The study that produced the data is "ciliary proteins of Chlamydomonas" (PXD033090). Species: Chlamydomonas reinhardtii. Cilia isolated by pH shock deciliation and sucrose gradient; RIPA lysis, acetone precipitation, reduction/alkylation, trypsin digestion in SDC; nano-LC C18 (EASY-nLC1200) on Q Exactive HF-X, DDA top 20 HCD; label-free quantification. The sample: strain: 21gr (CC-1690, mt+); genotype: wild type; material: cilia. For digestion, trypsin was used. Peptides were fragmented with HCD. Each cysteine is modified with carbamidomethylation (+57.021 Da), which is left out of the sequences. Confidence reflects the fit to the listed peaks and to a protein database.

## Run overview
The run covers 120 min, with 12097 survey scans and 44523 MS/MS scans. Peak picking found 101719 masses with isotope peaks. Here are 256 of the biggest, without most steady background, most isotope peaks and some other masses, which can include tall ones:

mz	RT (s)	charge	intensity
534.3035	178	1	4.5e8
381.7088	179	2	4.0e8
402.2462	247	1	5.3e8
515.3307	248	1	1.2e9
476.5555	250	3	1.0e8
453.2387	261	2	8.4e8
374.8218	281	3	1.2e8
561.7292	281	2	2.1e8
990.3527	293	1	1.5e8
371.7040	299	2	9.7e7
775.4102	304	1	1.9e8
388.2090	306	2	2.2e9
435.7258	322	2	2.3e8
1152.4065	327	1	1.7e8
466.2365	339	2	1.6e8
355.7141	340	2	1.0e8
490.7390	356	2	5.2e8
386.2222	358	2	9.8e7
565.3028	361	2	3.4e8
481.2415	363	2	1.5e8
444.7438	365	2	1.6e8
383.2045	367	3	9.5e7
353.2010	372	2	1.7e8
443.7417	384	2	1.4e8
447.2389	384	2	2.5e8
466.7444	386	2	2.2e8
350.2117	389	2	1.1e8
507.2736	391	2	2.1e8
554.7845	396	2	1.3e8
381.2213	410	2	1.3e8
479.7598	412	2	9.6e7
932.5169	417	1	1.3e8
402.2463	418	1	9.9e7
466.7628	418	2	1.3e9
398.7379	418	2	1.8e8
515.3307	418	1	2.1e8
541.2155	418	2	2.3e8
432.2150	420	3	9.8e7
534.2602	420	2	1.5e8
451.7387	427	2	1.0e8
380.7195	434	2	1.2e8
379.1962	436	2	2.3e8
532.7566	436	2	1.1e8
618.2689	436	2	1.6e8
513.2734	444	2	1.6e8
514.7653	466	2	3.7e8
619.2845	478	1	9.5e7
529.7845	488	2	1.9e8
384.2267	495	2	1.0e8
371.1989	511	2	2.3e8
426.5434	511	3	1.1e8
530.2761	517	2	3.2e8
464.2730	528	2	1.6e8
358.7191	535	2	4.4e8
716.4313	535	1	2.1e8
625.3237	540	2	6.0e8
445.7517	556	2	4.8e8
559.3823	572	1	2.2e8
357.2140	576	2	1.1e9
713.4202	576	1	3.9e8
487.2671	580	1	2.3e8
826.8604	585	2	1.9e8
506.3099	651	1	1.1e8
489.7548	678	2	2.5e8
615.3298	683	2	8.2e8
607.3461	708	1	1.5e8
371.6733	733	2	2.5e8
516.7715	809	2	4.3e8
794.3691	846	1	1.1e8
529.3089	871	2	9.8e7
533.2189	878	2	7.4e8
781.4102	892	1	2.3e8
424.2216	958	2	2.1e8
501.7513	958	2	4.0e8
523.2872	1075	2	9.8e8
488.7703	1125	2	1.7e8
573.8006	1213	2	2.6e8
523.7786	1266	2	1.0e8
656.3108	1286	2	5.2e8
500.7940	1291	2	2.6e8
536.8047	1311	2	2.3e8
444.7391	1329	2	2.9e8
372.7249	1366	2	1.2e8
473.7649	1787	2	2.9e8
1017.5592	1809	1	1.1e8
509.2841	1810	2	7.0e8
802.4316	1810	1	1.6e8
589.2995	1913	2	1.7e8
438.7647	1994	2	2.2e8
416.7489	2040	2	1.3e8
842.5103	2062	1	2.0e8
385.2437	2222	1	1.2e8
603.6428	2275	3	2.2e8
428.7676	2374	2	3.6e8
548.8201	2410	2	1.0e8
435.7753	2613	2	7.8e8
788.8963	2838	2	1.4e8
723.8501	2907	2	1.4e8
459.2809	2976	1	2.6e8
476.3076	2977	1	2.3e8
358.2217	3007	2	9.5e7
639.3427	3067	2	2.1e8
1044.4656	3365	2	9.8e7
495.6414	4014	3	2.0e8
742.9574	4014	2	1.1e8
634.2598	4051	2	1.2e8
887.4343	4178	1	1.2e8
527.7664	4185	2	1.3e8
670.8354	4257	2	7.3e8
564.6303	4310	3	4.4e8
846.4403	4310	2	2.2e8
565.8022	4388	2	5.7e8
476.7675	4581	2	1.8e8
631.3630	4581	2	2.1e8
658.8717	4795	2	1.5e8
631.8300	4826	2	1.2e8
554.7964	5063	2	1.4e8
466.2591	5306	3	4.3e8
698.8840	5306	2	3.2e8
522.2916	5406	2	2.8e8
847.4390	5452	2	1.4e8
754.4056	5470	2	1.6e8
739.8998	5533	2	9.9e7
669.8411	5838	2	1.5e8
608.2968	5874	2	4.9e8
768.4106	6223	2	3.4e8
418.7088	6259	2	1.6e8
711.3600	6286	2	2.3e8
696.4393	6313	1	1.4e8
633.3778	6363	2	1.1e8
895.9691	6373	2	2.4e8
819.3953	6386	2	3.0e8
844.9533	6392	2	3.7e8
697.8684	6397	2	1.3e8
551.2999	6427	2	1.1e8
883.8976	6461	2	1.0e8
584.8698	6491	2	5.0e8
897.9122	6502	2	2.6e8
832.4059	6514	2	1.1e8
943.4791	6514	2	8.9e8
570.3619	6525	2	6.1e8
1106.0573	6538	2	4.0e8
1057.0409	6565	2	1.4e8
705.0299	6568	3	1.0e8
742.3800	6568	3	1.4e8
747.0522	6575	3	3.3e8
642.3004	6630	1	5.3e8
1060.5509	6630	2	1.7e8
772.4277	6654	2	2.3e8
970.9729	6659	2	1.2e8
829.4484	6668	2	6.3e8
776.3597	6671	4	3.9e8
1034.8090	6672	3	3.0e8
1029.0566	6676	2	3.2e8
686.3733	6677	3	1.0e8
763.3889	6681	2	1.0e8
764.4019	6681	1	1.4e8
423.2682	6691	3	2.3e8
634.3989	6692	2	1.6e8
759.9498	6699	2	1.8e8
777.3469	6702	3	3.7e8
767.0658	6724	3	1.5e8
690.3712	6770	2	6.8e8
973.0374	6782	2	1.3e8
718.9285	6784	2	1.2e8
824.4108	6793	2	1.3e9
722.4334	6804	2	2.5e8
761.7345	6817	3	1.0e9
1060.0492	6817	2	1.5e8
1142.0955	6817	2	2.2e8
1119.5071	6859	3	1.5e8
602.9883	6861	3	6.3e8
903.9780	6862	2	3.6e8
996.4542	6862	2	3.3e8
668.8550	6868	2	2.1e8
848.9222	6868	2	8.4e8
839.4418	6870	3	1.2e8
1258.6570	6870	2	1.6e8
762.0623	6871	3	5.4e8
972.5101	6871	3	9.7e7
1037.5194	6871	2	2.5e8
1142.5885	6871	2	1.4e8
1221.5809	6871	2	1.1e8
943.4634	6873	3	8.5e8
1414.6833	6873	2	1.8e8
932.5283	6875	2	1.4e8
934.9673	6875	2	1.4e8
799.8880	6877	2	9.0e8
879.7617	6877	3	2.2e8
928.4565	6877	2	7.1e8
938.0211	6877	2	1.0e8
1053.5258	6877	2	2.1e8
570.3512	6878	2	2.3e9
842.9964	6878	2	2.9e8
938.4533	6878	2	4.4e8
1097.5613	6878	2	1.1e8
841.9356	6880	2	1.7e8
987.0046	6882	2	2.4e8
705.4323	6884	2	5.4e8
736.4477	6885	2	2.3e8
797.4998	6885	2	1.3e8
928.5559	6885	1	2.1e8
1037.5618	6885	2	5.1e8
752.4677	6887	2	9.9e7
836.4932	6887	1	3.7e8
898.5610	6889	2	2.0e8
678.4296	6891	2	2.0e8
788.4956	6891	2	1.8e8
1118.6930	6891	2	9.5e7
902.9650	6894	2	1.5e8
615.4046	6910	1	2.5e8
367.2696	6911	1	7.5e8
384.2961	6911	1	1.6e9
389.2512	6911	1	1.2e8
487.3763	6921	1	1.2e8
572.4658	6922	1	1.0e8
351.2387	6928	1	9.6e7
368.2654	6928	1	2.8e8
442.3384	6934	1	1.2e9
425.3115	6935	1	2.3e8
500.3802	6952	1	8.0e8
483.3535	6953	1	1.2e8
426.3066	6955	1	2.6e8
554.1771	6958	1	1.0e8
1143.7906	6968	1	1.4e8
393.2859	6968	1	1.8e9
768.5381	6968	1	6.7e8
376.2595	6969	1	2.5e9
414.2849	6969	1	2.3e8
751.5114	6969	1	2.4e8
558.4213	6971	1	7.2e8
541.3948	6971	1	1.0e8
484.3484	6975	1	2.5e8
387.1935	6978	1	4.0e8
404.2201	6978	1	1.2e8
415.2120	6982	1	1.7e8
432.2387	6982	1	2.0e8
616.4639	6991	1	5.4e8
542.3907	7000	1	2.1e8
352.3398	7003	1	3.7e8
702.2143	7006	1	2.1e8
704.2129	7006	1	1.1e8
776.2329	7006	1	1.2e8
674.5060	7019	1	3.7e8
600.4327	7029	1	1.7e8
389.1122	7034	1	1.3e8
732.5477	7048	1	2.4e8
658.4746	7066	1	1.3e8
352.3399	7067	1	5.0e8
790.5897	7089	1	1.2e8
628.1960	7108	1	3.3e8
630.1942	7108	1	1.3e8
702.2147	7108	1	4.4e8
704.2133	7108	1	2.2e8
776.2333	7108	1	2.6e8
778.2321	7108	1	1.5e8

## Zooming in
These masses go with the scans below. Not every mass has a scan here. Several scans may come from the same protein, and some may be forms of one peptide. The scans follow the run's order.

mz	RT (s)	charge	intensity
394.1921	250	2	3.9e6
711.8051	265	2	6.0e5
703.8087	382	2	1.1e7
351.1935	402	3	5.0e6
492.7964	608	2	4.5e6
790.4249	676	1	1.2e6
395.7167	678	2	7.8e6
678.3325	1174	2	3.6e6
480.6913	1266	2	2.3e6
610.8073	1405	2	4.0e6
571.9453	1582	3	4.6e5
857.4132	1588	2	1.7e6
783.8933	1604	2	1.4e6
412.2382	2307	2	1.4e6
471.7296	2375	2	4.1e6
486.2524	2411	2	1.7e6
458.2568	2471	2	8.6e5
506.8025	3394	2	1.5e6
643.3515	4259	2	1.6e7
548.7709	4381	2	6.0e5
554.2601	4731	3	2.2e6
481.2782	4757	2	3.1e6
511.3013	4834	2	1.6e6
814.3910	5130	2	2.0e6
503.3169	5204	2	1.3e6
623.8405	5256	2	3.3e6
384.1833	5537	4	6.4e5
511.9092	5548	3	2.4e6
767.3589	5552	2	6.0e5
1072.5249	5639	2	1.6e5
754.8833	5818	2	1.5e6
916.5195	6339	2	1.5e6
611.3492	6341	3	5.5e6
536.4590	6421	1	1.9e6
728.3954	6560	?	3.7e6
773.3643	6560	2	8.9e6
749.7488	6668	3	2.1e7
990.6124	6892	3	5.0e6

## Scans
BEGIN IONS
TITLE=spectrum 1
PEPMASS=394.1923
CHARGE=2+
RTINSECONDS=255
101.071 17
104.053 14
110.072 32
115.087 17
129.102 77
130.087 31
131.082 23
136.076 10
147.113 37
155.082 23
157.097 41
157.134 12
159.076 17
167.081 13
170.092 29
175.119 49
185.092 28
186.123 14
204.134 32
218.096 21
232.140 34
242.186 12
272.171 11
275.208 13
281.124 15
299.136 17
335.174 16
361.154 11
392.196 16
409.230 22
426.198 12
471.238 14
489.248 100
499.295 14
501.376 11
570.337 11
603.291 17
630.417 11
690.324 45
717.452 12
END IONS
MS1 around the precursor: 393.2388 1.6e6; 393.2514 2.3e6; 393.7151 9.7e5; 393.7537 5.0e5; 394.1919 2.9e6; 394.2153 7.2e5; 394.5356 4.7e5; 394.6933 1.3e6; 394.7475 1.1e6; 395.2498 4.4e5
ID: PSNPGMGK 99%
Protein: Uncharacterized protein (CHLRE_03g161550v5, A8IFZ1)
Peak assignments: 104.053 is Imm-M | 129.102 is y1-H2O | 130.087 is y1-NH3 | 147.113 is y1 | 155.082 is int PG | 157.097 is a2 | 167.081 is b2-H2O | 185.092 is b2 | 186.123 is y2-H2O | 204.134 is y2 | 281.124 is b3-H2O | 299.136 is b3 | 335.174 is y3 | 392.196 is y4 | 489.248 is y5 | 603.291 is y6 | 690.324 is y7

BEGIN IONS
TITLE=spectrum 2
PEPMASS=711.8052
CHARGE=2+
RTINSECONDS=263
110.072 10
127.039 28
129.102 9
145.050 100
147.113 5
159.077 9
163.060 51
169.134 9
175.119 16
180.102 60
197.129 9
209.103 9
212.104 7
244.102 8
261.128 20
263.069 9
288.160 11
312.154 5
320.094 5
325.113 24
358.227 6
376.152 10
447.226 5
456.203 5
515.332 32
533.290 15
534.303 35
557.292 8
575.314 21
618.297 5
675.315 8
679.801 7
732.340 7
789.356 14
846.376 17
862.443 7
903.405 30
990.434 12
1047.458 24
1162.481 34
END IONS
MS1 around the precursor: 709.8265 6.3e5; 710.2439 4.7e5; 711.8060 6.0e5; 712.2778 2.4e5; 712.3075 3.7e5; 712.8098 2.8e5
ID: LM[Oxidation]DGSGGGGGGGGGGTGR 99%
Protein: Uncharacterized protein (CHLRE_03g161550v5, A8IFZ1)
Peak assignments: 175.119 is y1 | 197.129 is b2-CH4SO | 261.128 is b2 | 312.154 is b3-CH4SO | 376.152 is b3 | 447.226 is y5 | 618.297 is y8 | 675.315 is y9 | 679.801 is parent-CH4SO++ | 732.340 is y10 | 789.356 is y11 | 846.376 is y12 | 903.405 is y13 | 990.434 is y14 | 1047.458 is y15 | 1162.481 is y16

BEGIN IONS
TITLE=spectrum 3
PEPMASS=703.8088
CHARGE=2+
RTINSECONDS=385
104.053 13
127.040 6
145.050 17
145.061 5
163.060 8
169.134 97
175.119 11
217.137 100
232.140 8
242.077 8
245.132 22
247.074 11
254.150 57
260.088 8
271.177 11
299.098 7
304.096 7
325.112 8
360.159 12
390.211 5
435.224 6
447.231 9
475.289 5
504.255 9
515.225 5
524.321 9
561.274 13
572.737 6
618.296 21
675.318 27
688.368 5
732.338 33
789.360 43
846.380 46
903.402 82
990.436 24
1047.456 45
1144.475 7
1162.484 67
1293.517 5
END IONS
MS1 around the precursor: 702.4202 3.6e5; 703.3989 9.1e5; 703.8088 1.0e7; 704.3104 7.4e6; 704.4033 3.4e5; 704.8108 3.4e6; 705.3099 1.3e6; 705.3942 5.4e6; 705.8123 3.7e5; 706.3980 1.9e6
Compared with scan 2, this peptide measures about 15.99 Da lighter. The peaks in common include that scan's y9, y10, y11, y12, y13, y14, y15 and y16. Shifted by that mass: scan 2's b2 to 245.132, b3 to 360.159.
ID: LMDGSGGGGGGGGGGTGR 99%
Protein: Uncharacterized protein (CHLRE_03g161550v5, A8IFZ1)
Peak assignments: 104.053 is Imm-M | 145.061 is int GS | 175.119 is y1 | 217.137 is a2 | 232.140 is y2 | 242.077 is int DGS-H2O | 245.132 is b2 | 247.074 is int MD | 260.088 is int DGS | 304.096 is int MDG | 360.159 is b3 | 390.211 is y4 | 447.231 is y5 | 504.255 is y6 | 515.225 is y15-H2O++ | 561.274 is y7 | 572.737 is y16-H2O++ | 618.296 is y8 | 675.318 is y9 | 732.338 is y10 | 789.360 is y11 | 846.380 is y12 | 903.402 is y13 | 990.436 is y14 | 1047.456 is y15 | 1144.475 is y16-H2O | 1162.484 is y16 | 1293.517 is y17

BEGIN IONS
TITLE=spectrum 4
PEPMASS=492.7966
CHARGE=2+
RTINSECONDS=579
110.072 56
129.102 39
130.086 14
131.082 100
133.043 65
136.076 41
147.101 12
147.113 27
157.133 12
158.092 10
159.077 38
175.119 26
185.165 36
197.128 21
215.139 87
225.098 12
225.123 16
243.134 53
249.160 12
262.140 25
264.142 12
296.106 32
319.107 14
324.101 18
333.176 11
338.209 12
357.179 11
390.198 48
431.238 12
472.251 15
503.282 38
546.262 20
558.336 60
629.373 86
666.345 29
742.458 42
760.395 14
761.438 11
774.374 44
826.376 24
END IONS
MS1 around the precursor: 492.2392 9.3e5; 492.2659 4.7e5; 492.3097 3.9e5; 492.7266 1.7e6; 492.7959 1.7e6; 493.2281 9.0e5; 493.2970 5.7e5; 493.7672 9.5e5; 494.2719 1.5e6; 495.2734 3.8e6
ID: ELLAGTRPK 99%
Protein: AAA+ ATPase domain-containing protein (CHLRE_14g627576v5, A0A2K3CYE9)
Peak assignments: 129.102 is y1-H2O | 130.086 is y1-NH3 | 147.113 is y1 | 215.139 is a2 | 225.123 is b2-H2O | 243.134 is b2 | 338.209 is b3-H2O | 558.336 is y5 | 629.373 is y6 | 742.458 is y7

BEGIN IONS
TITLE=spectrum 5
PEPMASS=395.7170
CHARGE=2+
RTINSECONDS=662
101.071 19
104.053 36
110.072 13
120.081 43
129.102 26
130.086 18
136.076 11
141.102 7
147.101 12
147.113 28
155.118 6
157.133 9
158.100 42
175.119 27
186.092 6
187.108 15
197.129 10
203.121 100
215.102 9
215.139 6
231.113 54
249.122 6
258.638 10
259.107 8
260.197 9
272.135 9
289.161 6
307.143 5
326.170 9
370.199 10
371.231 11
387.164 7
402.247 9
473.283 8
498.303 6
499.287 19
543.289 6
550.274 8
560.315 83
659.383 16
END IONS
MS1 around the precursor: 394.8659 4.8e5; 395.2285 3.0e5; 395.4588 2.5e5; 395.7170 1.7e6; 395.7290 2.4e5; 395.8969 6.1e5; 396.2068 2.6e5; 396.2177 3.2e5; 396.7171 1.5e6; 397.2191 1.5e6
ID: MVSALNR 99%
Protein: Uncharacterized protein (CHLRE_03g161550v5, A8IFZ1)
Peak assignments: 104.053 is Imm-M | 175.119 is y1 | 187.108 is int VS | 203.121 is a2 | 231.113 is b2 | 272.135 is y2-NH3 | 289.161 is y2 | 371.231 is int VSAL | 402.247 is y3 | 473.283 is y4 | 543.289 is y5-NH3 | 560.315 is y5 | 659.383 is y6

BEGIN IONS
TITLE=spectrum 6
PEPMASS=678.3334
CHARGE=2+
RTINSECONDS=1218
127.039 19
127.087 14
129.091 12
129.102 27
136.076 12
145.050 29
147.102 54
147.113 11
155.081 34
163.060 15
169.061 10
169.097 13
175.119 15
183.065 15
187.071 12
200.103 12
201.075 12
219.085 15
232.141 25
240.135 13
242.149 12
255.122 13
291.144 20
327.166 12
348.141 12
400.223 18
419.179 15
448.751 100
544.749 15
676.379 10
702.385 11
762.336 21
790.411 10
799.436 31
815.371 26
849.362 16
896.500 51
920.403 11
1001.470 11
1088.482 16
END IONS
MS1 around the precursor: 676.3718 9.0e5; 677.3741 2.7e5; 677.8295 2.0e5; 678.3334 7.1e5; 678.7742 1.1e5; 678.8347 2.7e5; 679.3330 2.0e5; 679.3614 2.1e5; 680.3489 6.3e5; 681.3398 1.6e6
ID: EGEGSPPGALGGATR 90%
Protein: AAA+ ATPase domain-containing protein (CHLRE_14g627576v5, A0A2K3CYE9)
Peak assignments: 169.061 is b2-H2O | 175.119 is y1 | 187.071 is b2 | 242.149 is int GAL | 400.223 is y9++ | 448.751 is y10++ | 702.385 is y8 | 799.436 is y9 | 896.500 is y10

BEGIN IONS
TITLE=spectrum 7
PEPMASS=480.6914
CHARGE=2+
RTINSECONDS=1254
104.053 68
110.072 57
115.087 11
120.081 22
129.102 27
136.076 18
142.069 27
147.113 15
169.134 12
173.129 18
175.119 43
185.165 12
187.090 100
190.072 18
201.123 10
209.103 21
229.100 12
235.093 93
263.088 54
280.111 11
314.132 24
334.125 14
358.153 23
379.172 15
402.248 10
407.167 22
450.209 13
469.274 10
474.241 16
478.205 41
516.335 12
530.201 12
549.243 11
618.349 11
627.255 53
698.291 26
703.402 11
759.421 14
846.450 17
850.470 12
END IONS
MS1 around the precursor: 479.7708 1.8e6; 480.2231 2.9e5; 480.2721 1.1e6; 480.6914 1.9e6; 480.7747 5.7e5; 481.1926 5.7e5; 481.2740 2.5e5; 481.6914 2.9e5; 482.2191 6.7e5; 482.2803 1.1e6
ID: MMAPGDHAM 98%
Protein: Uncharacterized protein (CHLRE_03g161550v5, A8IFZ1)
Peak assignments: 104.053 is Imm-M | 110.072 is Imm-H | 209.103 is int HA | 235.093 is a2 | 263.088 is b2 | 314.132 is y6++ | 334.125 is b3 | 358.153 is y3 | 407.167 is int PGDH | 478.205 is int PGDHA | 530.201 is y5 | 627.255 is y6 | 698.291 is y7

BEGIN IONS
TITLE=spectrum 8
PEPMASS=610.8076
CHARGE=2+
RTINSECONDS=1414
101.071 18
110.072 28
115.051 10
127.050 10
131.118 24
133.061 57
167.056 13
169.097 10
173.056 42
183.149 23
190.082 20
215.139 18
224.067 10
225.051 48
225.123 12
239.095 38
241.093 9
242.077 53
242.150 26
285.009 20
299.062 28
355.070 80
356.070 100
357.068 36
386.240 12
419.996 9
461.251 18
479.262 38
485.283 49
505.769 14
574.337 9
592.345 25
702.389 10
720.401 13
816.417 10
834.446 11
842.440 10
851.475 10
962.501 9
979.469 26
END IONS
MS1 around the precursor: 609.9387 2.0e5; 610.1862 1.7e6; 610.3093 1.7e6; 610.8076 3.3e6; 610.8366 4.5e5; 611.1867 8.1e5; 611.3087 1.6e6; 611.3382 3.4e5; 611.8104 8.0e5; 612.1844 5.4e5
ID: LQYNTDPNVR selected as M+1 40%
Protein: Uncharacterized protein (CHLRE_03g161550v5, A8IFZ1), if the peptide is right
Peak assignments: 101.071 is Imm-Q | 225.123 is b2-NH3 | 242.150 is b2 | 485.283 is y4

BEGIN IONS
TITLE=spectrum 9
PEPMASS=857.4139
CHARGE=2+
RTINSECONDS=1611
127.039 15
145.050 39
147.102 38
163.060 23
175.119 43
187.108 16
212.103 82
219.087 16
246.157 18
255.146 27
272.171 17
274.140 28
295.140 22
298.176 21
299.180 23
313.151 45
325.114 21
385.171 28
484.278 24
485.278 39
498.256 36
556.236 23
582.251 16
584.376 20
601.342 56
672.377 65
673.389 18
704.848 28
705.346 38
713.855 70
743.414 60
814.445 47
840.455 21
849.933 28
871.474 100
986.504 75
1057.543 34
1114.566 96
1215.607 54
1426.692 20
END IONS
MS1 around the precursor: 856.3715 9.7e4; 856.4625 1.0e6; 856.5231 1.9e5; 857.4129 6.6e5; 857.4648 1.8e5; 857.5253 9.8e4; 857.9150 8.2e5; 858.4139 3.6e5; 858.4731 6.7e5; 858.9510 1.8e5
ID: EGTPNTGADGAAAGGGALAR 99%
Protein: Uncharacterized protein (CHLRE_03g161550v5, A8IFZ1)
Peak assignments: 175.119 is y1 | 212.103 is int PN | 246.157 is y2 | 295.140 is int TPN-H2O | 313.151 is int TPN | 385.171 is b4 | 556.236 is int PNTGAD | 582.251 is b6-H2O | 601.342 is y7 | 672.377 is y8 | 704.848 is y17-H2O++ | 705.346 is y17-NH3++ | 713.855 is y17++ | 743.414 is y9 | 814.445 is y10 | 871.474 is y11 | 986.504 is y12 | 1057.543 is y13 | 1114.566 is y14 | 1215.607 is y15 | 1426.692 is y17

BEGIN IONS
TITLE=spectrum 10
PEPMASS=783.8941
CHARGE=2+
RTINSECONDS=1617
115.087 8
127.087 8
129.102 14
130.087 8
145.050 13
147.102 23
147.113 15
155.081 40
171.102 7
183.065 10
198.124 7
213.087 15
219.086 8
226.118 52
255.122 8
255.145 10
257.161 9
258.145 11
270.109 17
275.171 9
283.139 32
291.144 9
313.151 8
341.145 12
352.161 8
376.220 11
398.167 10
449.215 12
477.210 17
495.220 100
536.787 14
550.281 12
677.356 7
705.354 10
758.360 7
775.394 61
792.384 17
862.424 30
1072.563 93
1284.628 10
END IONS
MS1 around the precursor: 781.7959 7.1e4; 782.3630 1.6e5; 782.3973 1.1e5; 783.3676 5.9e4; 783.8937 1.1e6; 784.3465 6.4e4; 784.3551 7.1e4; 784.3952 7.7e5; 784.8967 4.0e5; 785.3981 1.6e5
ID: PGAGPDPLSPQSSTQK 99%
Protein: Uncharacterized protein (CHLRE_03g161550v5, A8IFZ1)
Peak assignments: 127.087 is a2 | 129.102 is y1-H2O | 130.087 is y1-NH3 | 147.113 is y1 | 155.081 is b2 | 198.124 is a3 | 213.087 is int PD | 226.118 is b3 | 255.145 is a4 | 257.161 is y2-H2O | 258.145 is y2-NH3 | 270.109 is int GPD | 275.171 is y2 | 283.139 is b4 | 313.151 is int SPQ | 341.145 is int AGPD | 376.220 is y3 | 477.210 is b6-H2O | 495.220 is b6 | 536.787 is y10++ | 550.281 is y5 | 677.356 is a8 | 705.354 is b8 | 758.360 is y7-NH3 | 775.394 is y7 | 792.384 is b9 | 862.424 is y8 | 1072.563 is y10 | 1284.628 is y12

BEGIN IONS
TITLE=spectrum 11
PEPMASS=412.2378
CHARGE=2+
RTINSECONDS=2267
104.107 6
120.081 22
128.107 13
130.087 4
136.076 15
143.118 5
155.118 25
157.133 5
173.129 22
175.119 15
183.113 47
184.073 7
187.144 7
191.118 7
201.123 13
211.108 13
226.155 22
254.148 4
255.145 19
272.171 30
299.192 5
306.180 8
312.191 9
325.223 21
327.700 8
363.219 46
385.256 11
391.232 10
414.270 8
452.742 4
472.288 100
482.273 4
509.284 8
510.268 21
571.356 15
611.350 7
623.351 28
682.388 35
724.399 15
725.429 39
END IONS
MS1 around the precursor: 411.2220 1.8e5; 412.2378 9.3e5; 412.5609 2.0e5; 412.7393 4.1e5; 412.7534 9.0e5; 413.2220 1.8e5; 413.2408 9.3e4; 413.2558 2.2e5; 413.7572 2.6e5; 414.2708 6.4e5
ID: VTLSTFR 98%
Protein: AAA+ ATPase domain-containing protein (CHLRE_14g627576v5, A0A2K3CYE9)
Peak assignments: 120.081 is Imm-F | 173.129 is a2 | 175.119 is y1 | 183.113 is b2-H2O | 201.123 is b2 | 510.268 is y4 | 623.351 is y5 | 724.399 is y6

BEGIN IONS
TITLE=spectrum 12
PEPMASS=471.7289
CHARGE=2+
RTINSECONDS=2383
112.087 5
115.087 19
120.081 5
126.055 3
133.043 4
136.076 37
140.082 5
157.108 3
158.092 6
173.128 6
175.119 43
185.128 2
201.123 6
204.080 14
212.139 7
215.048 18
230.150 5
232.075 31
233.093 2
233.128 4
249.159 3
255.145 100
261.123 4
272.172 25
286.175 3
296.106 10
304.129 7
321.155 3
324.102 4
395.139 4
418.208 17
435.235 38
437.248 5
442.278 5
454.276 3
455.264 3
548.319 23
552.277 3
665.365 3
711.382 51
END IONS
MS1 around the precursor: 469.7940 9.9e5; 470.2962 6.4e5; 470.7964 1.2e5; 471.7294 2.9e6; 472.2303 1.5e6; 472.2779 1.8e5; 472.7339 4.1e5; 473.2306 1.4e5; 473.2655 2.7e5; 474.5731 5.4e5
ID: ACYLPYR 99%
Protein: AAA+ ATPase domain-containing protein (CHLRE_14g627576v5, A0A2K3CYE9)
Peak assignments: 112.087 is Imm-R-NH3 | 133.043 is Imm-C(cam) | 136.076 is Imm-Y | 157.108 is y1-H2O | 158.092 is y1-NH3 | 175.119 is y1 | 204.080 is a2 | 232.075 is b2 | 233.128 is int PY-CO | 261.123 is int PY | 296.106 is int CY-CO | 321.155 is y2-NH3 | 324.102 is int CY | 395.139 is b3 | 418.208 is y3-NH3 | 435.235 is y3 | 548.319 is y4 | 711.382 is y5

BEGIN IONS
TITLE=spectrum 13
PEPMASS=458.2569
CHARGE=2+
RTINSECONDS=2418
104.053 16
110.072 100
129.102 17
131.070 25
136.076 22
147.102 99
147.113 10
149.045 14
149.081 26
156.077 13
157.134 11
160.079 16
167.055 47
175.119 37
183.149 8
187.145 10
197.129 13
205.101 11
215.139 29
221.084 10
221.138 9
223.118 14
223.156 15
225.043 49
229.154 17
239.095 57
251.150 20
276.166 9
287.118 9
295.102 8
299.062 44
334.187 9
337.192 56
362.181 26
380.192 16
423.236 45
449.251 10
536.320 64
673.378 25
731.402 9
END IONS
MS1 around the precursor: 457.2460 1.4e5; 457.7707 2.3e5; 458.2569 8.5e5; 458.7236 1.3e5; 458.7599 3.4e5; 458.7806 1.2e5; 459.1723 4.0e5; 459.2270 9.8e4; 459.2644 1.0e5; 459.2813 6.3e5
ID: ELHLFTR 99%
Protein: AAA+ ATPase domain-containing protein (CHLRE_14g627576v5, A0A2K3CYE9)
Peak assignments: 110.072 is Imm-H | 175.119 is y1 | 215.139 is a2 | 276.166 is y2 | 337.192 is y5++ | 362.181 is b3-H2O | 380.192 is b3 | 423.236 is y3 | 449.251 is parent-H2O++ | 536.320 is y4 | 673.378 is y5

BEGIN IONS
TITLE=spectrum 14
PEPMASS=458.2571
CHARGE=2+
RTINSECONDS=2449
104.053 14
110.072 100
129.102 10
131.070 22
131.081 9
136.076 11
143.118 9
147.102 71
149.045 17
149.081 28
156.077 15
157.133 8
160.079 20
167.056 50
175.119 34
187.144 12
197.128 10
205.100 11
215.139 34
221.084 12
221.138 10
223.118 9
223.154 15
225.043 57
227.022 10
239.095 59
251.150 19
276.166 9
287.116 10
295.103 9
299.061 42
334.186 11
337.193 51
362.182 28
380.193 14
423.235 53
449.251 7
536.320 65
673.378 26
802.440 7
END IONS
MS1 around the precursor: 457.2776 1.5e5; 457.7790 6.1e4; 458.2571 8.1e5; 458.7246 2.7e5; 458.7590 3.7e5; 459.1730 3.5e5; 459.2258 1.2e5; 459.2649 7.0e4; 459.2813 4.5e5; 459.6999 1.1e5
The same precursor as scan 13. Recurring here: that scan's b3, y1, y2, y3, y4, y5 and y5++.
ID: ELHLFTR 99%
Protein: AAA+ ATPase domain-containing protein (CHLRE_14g627576v5, A0A2K3CYE9)
Peak assignments: 110.072 is Imm-H | 175.119 is y1 | 215.139 is a2 | 223.154 is int LH-CO | 251.150 is int LH | 276.166 is y2 | 337.193 is y5++ | 362.182 is b3-H2O | 380.193 is b3 | 423.235 is y3 | 449.251 is parent-H2O++ | 536.320 is y4 | 673.378 is y5

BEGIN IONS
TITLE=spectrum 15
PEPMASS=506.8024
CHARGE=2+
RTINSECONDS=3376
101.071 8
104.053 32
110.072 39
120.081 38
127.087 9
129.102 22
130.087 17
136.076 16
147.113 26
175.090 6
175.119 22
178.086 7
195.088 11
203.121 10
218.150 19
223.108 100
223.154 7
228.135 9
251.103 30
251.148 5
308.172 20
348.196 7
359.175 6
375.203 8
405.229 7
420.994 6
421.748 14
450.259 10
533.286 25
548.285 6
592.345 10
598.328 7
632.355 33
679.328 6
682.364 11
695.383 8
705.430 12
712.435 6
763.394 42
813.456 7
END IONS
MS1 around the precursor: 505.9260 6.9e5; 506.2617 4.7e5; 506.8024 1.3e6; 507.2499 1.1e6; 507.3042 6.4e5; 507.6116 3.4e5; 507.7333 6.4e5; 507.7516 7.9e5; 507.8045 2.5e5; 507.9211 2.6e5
ID: LGHINFLAK 99%
Protein: AAA+ ATPase domain-containing protein (CHLRE_14g627576v5, A0A2K3CYE9)
Peak assignments: 110.072 is Imm-H | 120.081 is Imm-F | 129.102 is y1-H2O | 130.087 is y1-NH3 | 147.113 is y1 | 218.150 is y2 | 308.172 is b3 | 375.203 is int INF | 421.748 is y7++ | 450.259 is y8++ | 592.345 is y5 | 682.364 is b6 | 705.430 is y6
Further peaks fit a co-eluting peptide: SYMVQVMR (2+), giving 175.119 is y1 | 251.103 is b2 | 405.229 is y3 | 533.286 is y4 | 632.355 is y5 | 763.394 is y6

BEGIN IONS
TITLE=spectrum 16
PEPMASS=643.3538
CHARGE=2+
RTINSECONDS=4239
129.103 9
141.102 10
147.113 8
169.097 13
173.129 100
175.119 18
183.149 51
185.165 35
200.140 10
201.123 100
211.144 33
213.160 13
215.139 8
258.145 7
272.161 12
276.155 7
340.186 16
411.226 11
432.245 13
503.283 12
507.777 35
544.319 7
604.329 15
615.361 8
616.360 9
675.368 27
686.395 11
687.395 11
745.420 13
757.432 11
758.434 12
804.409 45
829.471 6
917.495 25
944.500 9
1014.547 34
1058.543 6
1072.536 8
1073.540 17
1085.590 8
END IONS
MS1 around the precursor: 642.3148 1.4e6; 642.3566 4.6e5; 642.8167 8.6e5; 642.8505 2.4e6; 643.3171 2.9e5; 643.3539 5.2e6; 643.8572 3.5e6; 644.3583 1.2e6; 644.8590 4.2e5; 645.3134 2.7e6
ID: SLAPLEATAGVEK 99%
Protein: AAA+ ATPase domain-containing protein (CHLRE_14g627576v5, A0A2K3CYE9)
Peak assignments: 129.103 is y1-H2O | 141.102 is int AP-CO | 147.113 is y1 | 169.097 is int AP | 173.129 is a2 | 183.149 is int PL-CO | 201.123 is b2 | 211.144 is int PL | 258.145 is y2-H2O | 272.161 is b3 | 276.155 is y2 | 340.186 is int PLE | 411.226 is int APLE | 432.245 is y4 | 503.283 is y5 | 507.777 is y10++ | 604.329 is y6 | 675.368 is y7 | 804.409 is y8 | 917.495 is y9 | 1014.547 is y10 | 1085.590 is y11
Further peaks fit a co-eluting peptide: LVEDAAAALAANR (2+), giving 175.119 is y1 | 213.160 is b2 | 544.319 is y5 | 615.361 is y6 | 686.395 is y7 | 757.432 is y8 | 1072.536 is y11

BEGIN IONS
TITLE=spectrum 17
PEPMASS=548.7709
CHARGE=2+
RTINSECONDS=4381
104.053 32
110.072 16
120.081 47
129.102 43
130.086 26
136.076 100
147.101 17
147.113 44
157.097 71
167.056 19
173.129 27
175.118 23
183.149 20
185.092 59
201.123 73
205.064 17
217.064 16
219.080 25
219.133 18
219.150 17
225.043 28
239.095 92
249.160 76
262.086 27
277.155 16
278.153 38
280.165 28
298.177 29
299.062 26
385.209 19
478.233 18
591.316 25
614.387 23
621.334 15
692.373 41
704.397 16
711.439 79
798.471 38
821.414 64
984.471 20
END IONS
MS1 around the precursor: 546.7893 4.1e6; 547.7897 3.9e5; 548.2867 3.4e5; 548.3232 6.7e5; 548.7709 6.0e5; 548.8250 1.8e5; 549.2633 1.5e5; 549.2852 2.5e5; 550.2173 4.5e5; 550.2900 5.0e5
ID: M[Oxidation]GDVFAEIAK 60%
Protein: Uncharacterized protein (CHLRE_03g161550v5, A8IFZ1), if the peptide is right
Peak assignments: 104.053 is Imm-M | 120.081 is Imm-F | 129.102 is y1-H2O | 130.086 is y1-NH3 | 147.113 is y1 | 201.123 is y2-NH3 | 205.064 is b2
Further peaks fit a co-eluting peptide: SPLSPPGVTIK (2+), giving 185.092 is b2 | 298.177 is b3 | 385.209 is b4 | 614.387 is y6 | 711.439 is y7 | 798.471 is y8

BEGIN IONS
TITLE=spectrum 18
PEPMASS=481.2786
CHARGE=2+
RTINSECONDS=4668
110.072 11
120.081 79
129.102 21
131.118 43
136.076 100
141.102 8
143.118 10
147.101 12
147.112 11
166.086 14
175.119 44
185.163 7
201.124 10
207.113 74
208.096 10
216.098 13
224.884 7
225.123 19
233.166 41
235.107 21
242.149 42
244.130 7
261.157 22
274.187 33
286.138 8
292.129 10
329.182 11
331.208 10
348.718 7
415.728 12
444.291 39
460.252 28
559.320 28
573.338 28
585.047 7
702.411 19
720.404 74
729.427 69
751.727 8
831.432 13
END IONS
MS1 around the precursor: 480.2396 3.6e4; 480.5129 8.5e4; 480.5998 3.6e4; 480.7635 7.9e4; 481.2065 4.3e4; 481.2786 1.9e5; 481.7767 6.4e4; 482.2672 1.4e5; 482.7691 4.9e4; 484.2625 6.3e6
ID: LQFLGEVR 99%
Protein: AAA+ ATPase domain-containing protein (CHLRE_14g627576v5, A0A2K3CYE9)
Peak assignments: 120.081 is Imm-F | 175.119 is y1 | 225.123 is b2-NH3 | 242.149 is b2 | 274.187 is y2 | 286.138 is int GEV | 415.728 is y7-H2O++ | 460.252 is y4 | 559.320 is b5 | 573.338 is y5 | 720.404 is y6 | 831.432 is y7-NH3

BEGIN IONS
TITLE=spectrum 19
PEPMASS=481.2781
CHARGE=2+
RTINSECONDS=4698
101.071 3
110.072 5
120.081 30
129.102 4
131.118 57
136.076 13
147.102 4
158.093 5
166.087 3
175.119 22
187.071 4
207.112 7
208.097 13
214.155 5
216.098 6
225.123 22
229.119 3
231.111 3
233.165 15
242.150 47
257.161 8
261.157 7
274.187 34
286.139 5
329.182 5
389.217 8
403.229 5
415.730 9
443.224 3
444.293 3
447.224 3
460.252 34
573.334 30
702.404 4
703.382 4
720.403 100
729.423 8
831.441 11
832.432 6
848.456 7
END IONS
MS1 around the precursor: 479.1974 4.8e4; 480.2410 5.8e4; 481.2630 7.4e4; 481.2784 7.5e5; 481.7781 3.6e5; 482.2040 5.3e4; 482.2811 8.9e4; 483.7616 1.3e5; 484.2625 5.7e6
Same precursor as scan 18. Recurring here: scan 18's b2, y1, y2, y4, y5 and y6.
ID: LQFLGEVR 99%
Protein: AAA+ ATPase domain-containing protein (CHLRE_14g627576v5, A0A2K3CYE9)
Peak assignments: 101.071 is Imm-Q | 120.081 is Imm-F | 158.093 is y1-NH3 | 175.119 is y1 | 187.071 is int GE | 214.155 is a2 | 225.123 is b2-NH3 | 229.119 is int EV | 233.165 is int FL-CO | 242.150 is b2 | 257.161 is y2-NH3 | 261.157 is int FL | 274.187 is y2 | 286.139 is int GEV | 389.217 is b3 | 403.229 is y3 | 415.730 is y7-H2O++ | 443.224 is y4-NH3 | 447.224 is int FLGE | 460.252 is y4 | 573.334 is y5 | 703.382 is y6-NH3 | 720.403 is y6 | 831.441 is y7-NH3 | 848.456 is y7

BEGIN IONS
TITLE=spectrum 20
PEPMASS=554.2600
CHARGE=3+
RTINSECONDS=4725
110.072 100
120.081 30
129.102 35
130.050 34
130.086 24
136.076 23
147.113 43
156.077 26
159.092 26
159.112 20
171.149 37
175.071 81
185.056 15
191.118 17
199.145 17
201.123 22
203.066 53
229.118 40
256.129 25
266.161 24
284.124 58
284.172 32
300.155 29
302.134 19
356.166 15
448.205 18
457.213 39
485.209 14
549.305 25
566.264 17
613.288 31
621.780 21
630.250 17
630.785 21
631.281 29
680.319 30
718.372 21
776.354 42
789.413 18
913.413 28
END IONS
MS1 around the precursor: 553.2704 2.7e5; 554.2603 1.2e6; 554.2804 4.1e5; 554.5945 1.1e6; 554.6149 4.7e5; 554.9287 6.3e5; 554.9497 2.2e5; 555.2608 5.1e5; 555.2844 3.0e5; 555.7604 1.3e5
ID: DSVVEAFHYAEEHK 99%
Protein: AAA+ ATPase domain-containing protein (CHLRE_14g627576v5, A0A2K3CYE9)
Peak assignments: 110.072 is Imm-H | 120.081 is Imm-F | 129.102 is y1-H2O | 130.086 is y1-NH3 | 136.076 is Imm-Y | 147.113 is y1 | 171.149 is int VV-CO | 175.071 is a2 | 185.056 is b2-H2O | 199.145 is int VV | 201.123 is int VE-CO | 203.066 is b2 | 229.118 is int VE | 266.161 is y2-H2O | 284.124 is b3-H2O | 284.172 is y2 | 300.155 is int VEA | 302.134 is b3 | 448.205 is y7-H2O++ | 457.213 is y7++ | 566.264 is y9++ | 613.288 is y5 | 621.780 is y10-H2O++ | 630.785 is y10++ | 631.281 is y10++ isotope | 680.319 is y11++ | 776.354 is y6 | 913.413 is y7

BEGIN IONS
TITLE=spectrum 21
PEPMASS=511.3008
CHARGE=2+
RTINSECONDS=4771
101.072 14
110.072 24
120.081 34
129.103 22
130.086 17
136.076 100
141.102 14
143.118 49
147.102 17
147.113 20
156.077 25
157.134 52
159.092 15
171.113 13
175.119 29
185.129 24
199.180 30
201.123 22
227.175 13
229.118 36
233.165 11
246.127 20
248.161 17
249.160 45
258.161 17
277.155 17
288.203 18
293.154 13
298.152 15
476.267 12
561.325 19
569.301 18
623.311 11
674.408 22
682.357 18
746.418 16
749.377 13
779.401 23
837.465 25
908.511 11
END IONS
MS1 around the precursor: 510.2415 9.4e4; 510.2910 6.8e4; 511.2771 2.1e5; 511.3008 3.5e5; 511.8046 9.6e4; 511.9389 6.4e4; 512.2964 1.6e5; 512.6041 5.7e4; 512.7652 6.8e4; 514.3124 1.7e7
ID: LAYLEATLK 99%
Protein: Uncharacterized protein (CHLRE_03g161550v5, A8IFZ1)
Peak assignments: 129.103 is y1-H2O | 130.086 is y1-NH3 | 136.076 is Imm-Y | 147.113 is y1 | 157.134 is a2 | 185.129 is b2 | 561.325 is y5 | 674.408 is y6 | 837.465 is y7 | 908.511 is y8

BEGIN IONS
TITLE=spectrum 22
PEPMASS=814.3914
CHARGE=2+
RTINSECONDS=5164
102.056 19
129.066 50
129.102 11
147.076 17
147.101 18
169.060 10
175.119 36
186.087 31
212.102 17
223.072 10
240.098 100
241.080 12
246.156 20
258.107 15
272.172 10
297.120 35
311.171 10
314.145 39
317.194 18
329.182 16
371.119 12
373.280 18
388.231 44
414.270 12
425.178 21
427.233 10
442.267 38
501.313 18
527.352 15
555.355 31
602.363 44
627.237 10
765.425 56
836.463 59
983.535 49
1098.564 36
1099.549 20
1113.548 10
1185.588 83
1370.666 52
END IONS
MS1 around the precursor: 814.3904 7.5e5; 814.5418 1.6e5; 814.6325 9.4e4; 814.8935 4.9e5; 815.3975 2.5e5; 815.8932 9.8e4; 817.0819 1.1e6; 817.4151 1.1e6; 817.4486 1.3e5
ID: EQGQSDFAYTIAAAR 99%
Protein: AAA+ ATPase domain-containing protein (CHLRE_14g627576v5, A0A2K3CYE9)
Peak assignments: 102.056 is a1 | 175.119 is y1 | 186.087 is int QG | 240.098 is b2-H2O | 241.080 is b2-NH3 | 246.156 is y2 | 258.107 is b2 | 297.120 is b3-H2O | 314.145 is int QGQ | 317.194 is y3 | 388.231 is y4 | 425.178 is b4-H2O | 501.313 is y5 | 602.363 is y6 | 627.237 is b6-H2O | 765.425 is y7 | 836.463 is y8 | 983.535 is y9 | 1098.564 is y10 | 1185.588 is y11 | 1370.666 is y13

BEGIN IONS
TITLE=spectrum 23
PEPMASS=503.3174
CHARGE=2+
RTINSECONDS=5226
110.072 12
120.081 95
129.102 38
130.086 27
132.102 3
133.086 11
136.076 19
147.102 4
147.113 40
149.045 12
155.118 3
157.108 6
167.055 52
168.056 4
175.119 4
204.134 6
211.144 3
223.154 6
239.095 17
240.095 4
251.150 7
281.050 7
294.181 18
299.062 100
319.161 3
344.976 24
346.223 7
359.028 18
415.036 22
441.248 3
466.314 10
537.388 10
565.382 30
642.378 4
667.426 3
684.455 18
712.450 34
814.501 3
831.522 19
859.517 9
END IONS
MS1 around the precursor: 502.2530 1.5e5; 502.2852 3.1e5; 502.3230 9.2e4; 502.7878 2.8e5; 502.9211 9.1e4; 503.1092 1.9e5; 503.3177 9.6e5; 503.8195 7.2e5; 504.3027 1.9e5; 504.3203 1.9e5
ID: RPVLVFFK 99%
Protein: AAA+ ATPase domain-containing protein (CHLRE_14g627576v5, A0A2K3CYE9)
Peak assignments: 120.081 is Imm-F | 129.102 is y1-H2O | 130.086 is y1-NH3 | 147.113 is y1 | 294.181 is y2 | 441.248 is y3 | 466.314 is b4 | 537.388 is a5 | 565.382 is b5 | 684.455 is a6 | 712.450 is b6 | 831.522 is a7 | 859.517 is b7

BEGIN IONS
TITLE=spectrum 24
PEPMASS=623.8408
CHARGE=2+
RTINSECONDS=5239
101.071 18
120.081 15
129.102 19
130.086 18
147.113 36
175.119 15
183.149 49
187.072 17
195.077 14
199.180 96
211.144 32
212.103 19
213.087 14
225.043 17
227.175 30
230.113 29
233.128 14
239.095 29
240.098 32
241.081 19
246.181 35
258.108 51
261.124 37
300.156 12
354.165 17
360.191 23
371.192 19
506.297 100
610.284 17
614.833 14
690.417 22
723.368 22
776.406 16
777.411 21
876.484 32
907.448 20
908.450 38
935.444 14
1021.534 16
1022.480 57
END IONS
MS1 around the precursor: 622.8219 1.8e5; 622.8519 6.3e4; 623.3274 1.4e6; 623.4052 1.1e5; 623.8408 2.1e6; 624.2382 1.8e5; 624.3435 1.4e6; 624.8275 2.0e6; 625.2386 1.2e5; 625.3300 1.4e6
ID: QELGEALPYVK 99%
Protein: AAA+ ATPase domain-containing protein (CHLRE_14g627576v5, A0A2K3CYE9)
Peak assignments: 101.071 is a1 | 129.102 is y1-H2O | 130.086 is y1-NH3 | 147.113 is y1 | 183.149 is int LP-CO | 187.072 is int GE | 211.144 is int LP | 230.113 is a2 | 233.128 is int PY-CO | 240.098 is b2-H2O | 241.081 is b2-NH3 | 246.181 is y2 | 258.108 is b2 | 261.124 is int PY | 300.156 is int ELG | 354.165 is b3-NH3 | 360.191 is int PYV | 371.192 is b3 | 506.297 is y4 | 610.284 is b6-H2O | 614.833 is parent-H2O++ | 690.417 is y6 | 723.368 is b7-H2O | 876.484 is y8

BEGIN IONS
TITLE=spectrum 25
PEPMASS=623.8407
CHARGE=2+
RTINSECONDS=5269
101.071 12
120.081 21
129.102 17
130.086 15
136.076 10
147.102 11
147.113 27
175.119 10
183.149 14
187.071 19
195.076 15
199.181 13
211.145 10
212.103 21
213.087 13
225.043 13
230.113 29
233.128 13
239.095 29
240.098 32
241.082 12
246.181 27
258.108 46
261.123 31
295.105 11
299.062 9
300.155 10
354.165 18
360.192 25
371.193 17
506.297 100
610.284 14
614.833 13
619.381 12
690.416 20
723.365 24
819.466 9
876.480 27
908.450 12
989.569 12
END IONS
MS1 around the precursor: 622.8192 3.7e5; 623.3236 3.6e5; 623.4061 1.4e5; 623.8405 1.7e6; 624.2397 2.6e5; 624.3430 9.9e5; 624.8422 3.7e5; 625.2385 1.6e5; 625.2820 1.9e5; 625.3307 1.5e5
Same precursor as scan 24. The peaks in common include that scan's b2, b3, y1, y2, y4, y6 and y8.
ID: QELGEALPYVK 99%
Protein: AAA+ ATPase domain-containing protein (CHLRE_14g627576v5, A0A2K3CYE9)
Peak assignments: 101.071 is a1 | 129.102 is y1-H2O | 130.086 is y1-NH3 | 136.076 is Imm-Y | 147.113 is y1 | 183.149 is int LP-CO | 187.071 is int GE | 211.145 is int LP | 230.113 is a2 | 233.128 is int PY-CO | 240.098 is b2-H2O | 241.082 is b2-NH3 | 246.181 is y2 | 258.108 is b2 | 261.123 is int PY | 300.155 is int ELG | 354.165 is b3-NH3 | 360.192 is int PYV | 371.193 is b3 | 506.297 is y4 | 610.284 is b6-H2O | 614.833 is parent-H2O++ | 619.381 is y5 | 690.416 is y6 | 723.365 is b7-H2O | 819.466 is y7 | 876.480 is y8 | 989.569 is y9

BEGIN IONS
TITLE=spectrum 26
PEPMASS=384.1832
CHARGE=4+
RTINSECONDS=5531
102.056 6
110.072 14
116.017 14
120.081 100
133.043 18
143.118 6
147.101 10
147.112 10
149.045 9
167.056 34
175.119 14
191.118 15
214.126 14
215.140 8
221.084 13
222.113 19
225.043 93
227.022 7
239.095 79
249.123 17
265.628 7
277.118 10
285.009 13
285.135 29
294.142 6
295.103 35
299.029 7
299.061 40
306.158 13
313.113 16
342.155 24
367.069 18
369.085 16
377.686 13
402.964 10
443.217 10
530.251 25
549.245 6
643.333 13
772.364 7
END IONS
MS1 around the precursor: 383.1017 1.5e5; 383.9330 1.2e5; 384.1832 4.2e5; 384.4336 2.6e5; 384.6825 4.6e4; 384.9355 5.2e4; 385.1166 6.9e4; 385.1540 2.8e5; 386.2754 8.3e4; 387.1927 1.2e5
ID: FHGLCFELSHMR 99%
Protein: AAA+ ATPase domain-containing protein (CHLRE_14g627576v5, A0A2K3CYE9)
Peak assignments: 102.056 is Imm-E | 110.072 is Imm-H | 120.081 is Imm-F | 133.043 is Imm-C(cam) | 175.119 is y1 | 222.113 is y3++ | 265.628 is y4++ | 285.135 is b2 | 306.158 is y2 | 342.155 is b3 | 377.686 is y6-H2O++ | 443.217 is y3 | 530.251 is y4 | 643.333 is y5

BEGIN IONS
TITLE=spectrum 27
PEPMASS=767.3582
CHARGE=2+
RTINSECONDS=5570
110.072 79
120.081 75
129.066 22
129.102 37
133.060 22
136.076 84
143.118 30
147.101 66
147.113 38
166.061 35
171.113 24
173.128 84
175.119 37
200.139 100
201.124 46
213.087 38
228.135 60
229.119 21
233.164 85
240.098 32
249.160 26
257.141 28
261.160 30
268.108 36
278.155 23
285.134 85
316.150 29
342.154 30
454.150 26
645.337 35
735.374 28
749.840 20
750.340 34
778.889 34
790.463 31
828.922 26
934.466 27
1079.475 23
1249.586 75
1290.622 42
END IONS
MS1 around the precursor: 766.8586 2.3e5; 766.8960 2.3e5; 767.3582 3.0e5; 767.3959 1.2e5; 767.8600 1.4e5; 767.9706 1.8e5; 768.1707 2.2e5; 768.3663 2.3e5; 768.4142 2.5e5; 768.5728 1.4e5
The same neutral mass as scan 26, in a different charge state. Recurring here: that scan's b2, b3 and y1.
ID: FHGLCFELSHMR 90%
Protein: AAA+ ATPase domain-containing protein (CHLRE_14g627576v5, A0A2K3CYE9)
Peak assignments: 110.072 is Imm-H | 120.081 is Imm-F | 175.119 is y1 | 257.141 is a2 | 285.134 is b2 | 342.154 is b3 | 1079.475 is y8 | 1249.586 is y10

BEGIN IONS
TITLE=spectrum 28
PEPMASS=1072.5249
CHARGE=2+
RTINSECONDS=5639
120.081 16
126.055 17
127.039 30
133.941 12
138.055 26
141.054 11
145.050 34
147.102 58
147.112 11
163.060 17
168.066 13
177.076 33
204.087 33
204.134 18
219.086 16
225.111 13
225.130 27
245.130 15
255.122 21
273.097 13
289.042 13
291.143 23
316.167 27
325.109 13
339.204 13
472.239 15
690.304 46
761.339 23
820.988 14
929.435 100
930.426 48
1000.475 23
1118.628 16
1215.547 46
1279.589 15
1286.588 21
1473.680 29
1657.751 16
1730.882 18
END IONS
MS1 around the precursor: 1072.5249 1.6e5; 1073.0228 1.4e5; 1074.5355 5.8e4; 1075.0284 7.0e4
ID: LMAATALDAAGSAAPAAGGEGGEGK 90%
Protein: Uncharacterized protein (CHLRE_03g161550v5, A8IFZ1)
Peak assignments: 147.112 is y1 | 204.134 is y2 | 245.130 is b2 | 316.167 is b3 | 690.304 is y8 | 761.339 is y9 | 929.435 is y11 | 1000.475 is y12 | 1215.547 is y15 | 1286.588 is y16

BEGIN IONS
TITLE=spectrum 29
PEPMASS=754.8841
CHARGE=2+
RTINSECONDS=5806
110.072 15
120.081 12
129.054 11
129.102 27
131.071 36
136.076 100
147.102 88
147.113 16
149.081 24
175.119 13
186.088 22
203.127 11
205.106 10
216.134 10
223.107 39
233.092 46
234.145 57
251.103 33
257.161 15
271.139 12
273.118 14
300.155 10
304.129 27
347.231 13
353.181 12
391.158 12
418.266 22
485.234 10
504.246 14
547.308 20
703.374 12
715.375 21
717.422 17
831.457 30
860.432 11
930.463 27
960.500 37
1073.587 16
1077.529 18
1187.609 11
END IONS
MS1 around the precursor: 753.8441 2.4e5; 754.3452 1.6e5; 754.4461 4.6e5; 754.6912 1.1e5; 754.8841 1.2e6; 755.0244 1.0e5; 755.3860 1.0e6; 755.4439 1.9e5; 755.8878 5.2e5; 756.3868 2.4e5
ID: YSANLENGIEAISK 99%
Protein: AAA+ ATPase domain-containing protein (CHLRE_14g627576v5, A0A2K3CYE9)
Peak assignments: 129.102 is y1-H2O | 136.076 is Imm-Y | 147.113 is y1 | 186.088 is int AN | 216.134 is y2-H2O | 223.107 is a2 | 233.092 is b2-H2O | 234.145 is y2 | 251.103 is b2 | 273.118 is int SAN | 300.155 is int GIE | 304.129 is b3-H2O | 347.231 is y3 | 418.266 is y4 | 547.308 is y5 | 831.457 is y8 | 960.500 is y9 | 1073.587 is y10

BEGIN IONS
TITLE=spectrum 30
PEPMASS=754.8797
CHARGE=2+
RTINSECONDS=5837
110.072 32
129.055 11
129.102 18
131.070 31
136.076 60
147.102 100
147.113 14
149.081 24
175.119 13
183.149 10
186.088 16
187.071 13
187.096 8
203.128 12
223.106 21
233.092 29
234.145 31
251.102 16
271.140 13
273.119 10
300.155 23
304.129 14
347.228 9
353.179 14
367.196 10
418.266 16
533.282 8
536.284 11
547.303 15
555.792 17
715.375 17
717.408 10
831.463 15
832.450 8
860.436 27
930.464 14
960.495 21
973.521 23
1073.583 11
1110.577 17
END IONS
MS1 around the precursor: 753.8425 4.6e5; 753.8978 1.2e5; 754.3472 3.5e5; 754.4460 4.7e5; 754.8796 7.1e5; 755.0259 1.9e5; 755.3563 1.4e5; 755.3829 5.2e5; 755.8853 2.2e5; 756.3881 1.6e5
Same precursor as scan 29. Recurring here: that scan's y1, y2, y3, y4, y5, y8, y9 and y10.
ID: YSANLENGIEAISK 90%
Protein: AAA+ ATPase domain-containing protein (CHLRE_14g627576v5, A0A2K3CYE9)
Peak assignments: 129.102 is y1-H2O | 136.076 is Imm-Y | 147.113 is y1 | 223.106 is a2 | 233.092 is b2-H2O | 234.145 is y2 | 251.102 is b2 | 273.119 is int SAN | 304.129 is b3-H2O | 347.228 is y3 | 418.266 is y4 | 547.303 is y5 | 717.408 is y7 | 831.463 is y8 | 960.495 is y9 | 1073.583 is y10
Further peaks fit a co-eluting peptide: DALVHLAQQPFGGR (2+), giving 175.119 is y1 | 187.071 is b2 | 300.155 is b3 | 533.282 is y5 | 536.284 is b5 | 860.436 is y8 | 973.521 is y9 | 1110.577 is y10

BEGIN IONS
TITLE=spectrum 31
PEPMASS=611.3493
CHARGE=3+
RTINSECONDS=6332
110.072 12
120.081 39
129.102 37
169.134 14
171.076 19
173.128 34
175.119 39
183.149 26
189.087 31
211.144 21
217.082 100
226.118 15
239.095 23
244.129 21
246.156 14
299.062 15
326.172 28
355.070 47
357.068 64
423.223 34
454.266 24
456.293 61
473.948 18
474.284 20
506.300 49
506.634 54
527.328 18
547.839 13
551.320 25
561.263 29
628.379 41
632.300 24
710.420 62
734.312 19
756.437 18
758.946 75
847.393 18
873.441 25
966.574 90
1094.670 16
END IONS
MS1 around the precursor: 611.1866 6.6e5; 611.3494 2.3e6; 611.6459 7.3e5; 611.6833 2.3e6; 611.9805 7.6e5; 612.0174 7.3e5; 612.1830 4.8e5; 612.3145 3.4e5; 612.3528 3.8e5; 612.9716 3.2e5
ID: TDVPPLDKPLQTAPALR 99%
Protein: AAA+ ATPase domain-containing protein (CHLRE_14g627576v5, A0A2K3CYE9)
Peak assignments: 175.119 is y1 | 183.149 is int PL-CO | 189.087 is a2 | 211.144 is int PL | 217.082 is b2 | 244.129 is int DK | 326.172 is int PLD | 423.223 is int PPLD | 454.266 is int PLDK | 456.293 is y4 | 506.300 is y14+++ | 506.634 is y14+++ isotope | 527.328 is y5 | 547.839 is y10++ | 551.320 is int PPLDK | 628.379 is y6 | 710.420 is y13++ | 756.437 is y7 | 758.946 is y14++ | 966.574 is y9 | 1094.670 is y10

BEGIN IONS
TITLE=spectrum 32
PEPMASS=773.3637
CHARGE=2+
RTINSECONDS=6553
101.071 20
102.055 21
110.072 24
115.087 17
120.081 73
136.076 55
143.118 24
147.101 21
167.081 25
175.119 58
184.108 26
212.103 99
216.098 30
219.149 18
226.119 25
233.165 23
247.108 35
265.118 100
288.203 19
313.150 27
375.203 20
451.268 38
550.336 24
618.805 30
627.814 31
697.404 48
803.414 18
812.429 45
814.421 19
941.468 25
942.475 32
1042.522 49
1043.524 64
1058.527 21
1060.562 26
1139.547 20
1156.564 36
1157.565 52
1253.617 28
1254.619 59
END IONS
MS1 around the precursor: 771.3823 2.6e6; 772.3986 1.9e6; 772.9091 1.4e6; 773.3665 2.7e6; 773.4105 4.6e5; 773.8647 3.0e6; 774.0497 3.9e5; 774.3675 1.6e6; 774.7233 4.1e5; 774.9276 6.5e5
ID: EYPNTEDFVYLR 99%
Protein: AAA+ ATPase domain-containing protein (CHLRE_14g627576v5, A0A2K3CYE9)
Peak assignments: 102.055 is a1 | 120.081 is Imm-F | 136.076 is Imm-Y | 175.119 is y1 | 184.108 is int PN-CO | 212.103 is int PN | 216.098 is int NT | 265.118 is a2 | 288.203 is y2 | 313.150 is int PNT | 451.268 is y3 | 550.336 is y4 | 618.805 is y10-NH3++ | 697.404 is y5 | 812.429 is y6 | 941.468 is y7 | 1042.522 is y8 | 1043.524 is y8 isotope | 1139.547 is y9-NH3 | 1156.564 is y9 | 1253.617 is y10

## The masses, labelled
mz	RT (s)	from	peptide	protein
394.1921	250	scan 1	PSNPGMGK	Uncharacterized protein (A8IFZ1)
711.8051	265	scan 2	LM[Oxidation]DGSGGGGGGGGGGTGR	Uncharacterized protein (A8IFZ1)
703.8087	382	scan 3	LMDGSGGGGGGGGGGTGR	Uncharacterized protein (A8IFZ1)
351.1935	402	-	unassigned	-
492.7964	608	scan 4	ELLAGTRPK	AAA+ ATPase domain-containing protein (A0A2K3CYE9)
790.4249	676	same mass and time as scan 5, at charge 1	MVSALNR	Uncharacterized protein (A8IFZ1)
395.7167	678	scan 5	MVSALNR	Uncharacterized protein (A8IFZ1)
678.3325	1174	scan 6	EGEGSPPGALGGATR	AAA+ ATPase domain-containing protein (A0A2K3CYE9)
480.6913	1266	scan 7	MMAPGDHAM	Uncharacterized protein (A8IFZ1)
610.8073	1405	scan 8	LQYNTDPNVR selected as M+1 (only a guess)	Uncharacterized protein (A8IFZ1), if the peptide is right
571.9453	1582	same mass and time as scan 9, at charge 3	EGTPNTGADGAAAGGGALAR	Uncharacterized protein (A8IFZ1)
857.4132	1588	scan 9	EGTPNTGADGAAAGGGALAR	Uncharacterized protein (A8IFZ1)
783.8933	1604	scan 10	PGAGPDPLSPQSSTQK	Uncharacterized protein (A8IFZ1)
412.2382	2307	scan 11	VTLSTFR	AAA+ ATPase domain-containing protein (A0A2K3CYE9)
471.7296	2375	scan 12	ACYLPYR	AAA+ ATPase domain-containing protein (A0A2K3CYE9)
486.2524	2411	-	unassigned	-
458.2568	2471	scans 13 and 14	ELHLFTR	AAA+ ATPase domain-containing protein (A0A2K3CYE9)
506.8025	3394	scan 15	LGHINFLAK	AAA+ ATPase domain-containing protein (A0A2K3CYE9)
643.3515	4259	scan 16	SLAPLEATAGVEK	AAA+ ATPase domain-containing protein (A0A2K3CYE9)
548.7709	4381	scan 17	M[Oxidation]GDVFAEIAK (uncertain)	Uncharacterized protein (A8IFZ1), if the peptide is right
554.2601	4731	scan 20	DSVVEAFHYAEEHK	AAA+ ATPase domain-containing protein (A0A2K3CYE9)
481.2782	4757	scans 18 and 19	LQFLGEVR	AAA+ ATPase domain-containing protein (A0A2K3CYE9)
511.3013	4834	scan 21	LAYLEATLK	Uncharacterized protein (A8IFZ1)
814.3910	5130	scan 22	EQGQSDFAYTIAAAR	AAA+ ATPase domain-containing protein (A0A2K3CYE9)
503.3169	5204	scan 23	RPVLVFFK	AAA+ ATPase domain-containing protein (A0A2K3CYE9)
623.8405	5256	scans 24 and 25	QELGEALPYVK	AAA+ ATPase domain-containing protein (A0A2K3CYE9)
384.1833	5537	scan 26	FHGLCFELSHMR	AAA+ ATPase domain-containing protein (A0A2K3CYE9)
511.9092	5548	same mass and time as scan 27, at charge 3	FHGLCFELSHMR	AAA+ ATPase domain-containing protein (A0A2K3CYE9)
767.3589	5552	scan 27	FHGLCFELSHMR	AAA+ ATPase domain-containing protein (A0A2K3CYE9)
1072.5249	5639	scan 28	LMAATALDAAGSAAPAAGGEGGEGK	Uncharacterized protein (A8IFZ1)
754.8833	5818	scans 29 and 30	YSANLENGIEAISK	AAA+ ATPase domain-containing protein (A0A2K3CYE9)
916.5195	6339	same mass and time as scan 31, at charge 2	TDVPPLDKPLQTAPALR	AAA+ ATPase domain-containing protein (A0A2K3CYE9)
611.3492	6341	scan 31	TDVPPLDKPLQTAPALR	AAA+ ATPase domain-containing protein (A0A2K3CYE9)
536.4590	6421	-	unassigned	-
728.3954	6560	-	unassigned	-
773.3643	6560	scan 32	EYPNTEDFVYLR	AAA+ ATPase domain-containing protein (A0A2K3CYE9)
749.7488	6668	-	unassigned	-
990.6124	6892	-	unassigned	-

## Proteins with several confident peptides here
- Scans 1, 2, 3, 5, 7, 9, 10, 21 and 28: 8 peptides of Uncharacterized protein (CHLRE_03g161550v5, A8IFZ1). These scans cover residues 613-637, 762-788, 877-885, 927-953, 1010-1025 and 1068-1075 of its 1122 residues. Scans 8 and 17 may belong here too.
- Scans 4, 6, 11, 12, 13, 14, 15, 16, 18, 19, 20, 22, 23, 24, 25, 26, 27, 29, 30, 31 and 32: 16 peptides of AAA+ ATPase domain-containing protein (CHLRE_14g627576v5, A0A2K3CYE9). These scans cover residues 50-62, 93-109, 116-130, 145-155, 162-173, 228-234, 287-298, 375-383, 391-405, 437-453, 609-629, 704-710, 797-804 and 867-880 of its 4191 residues.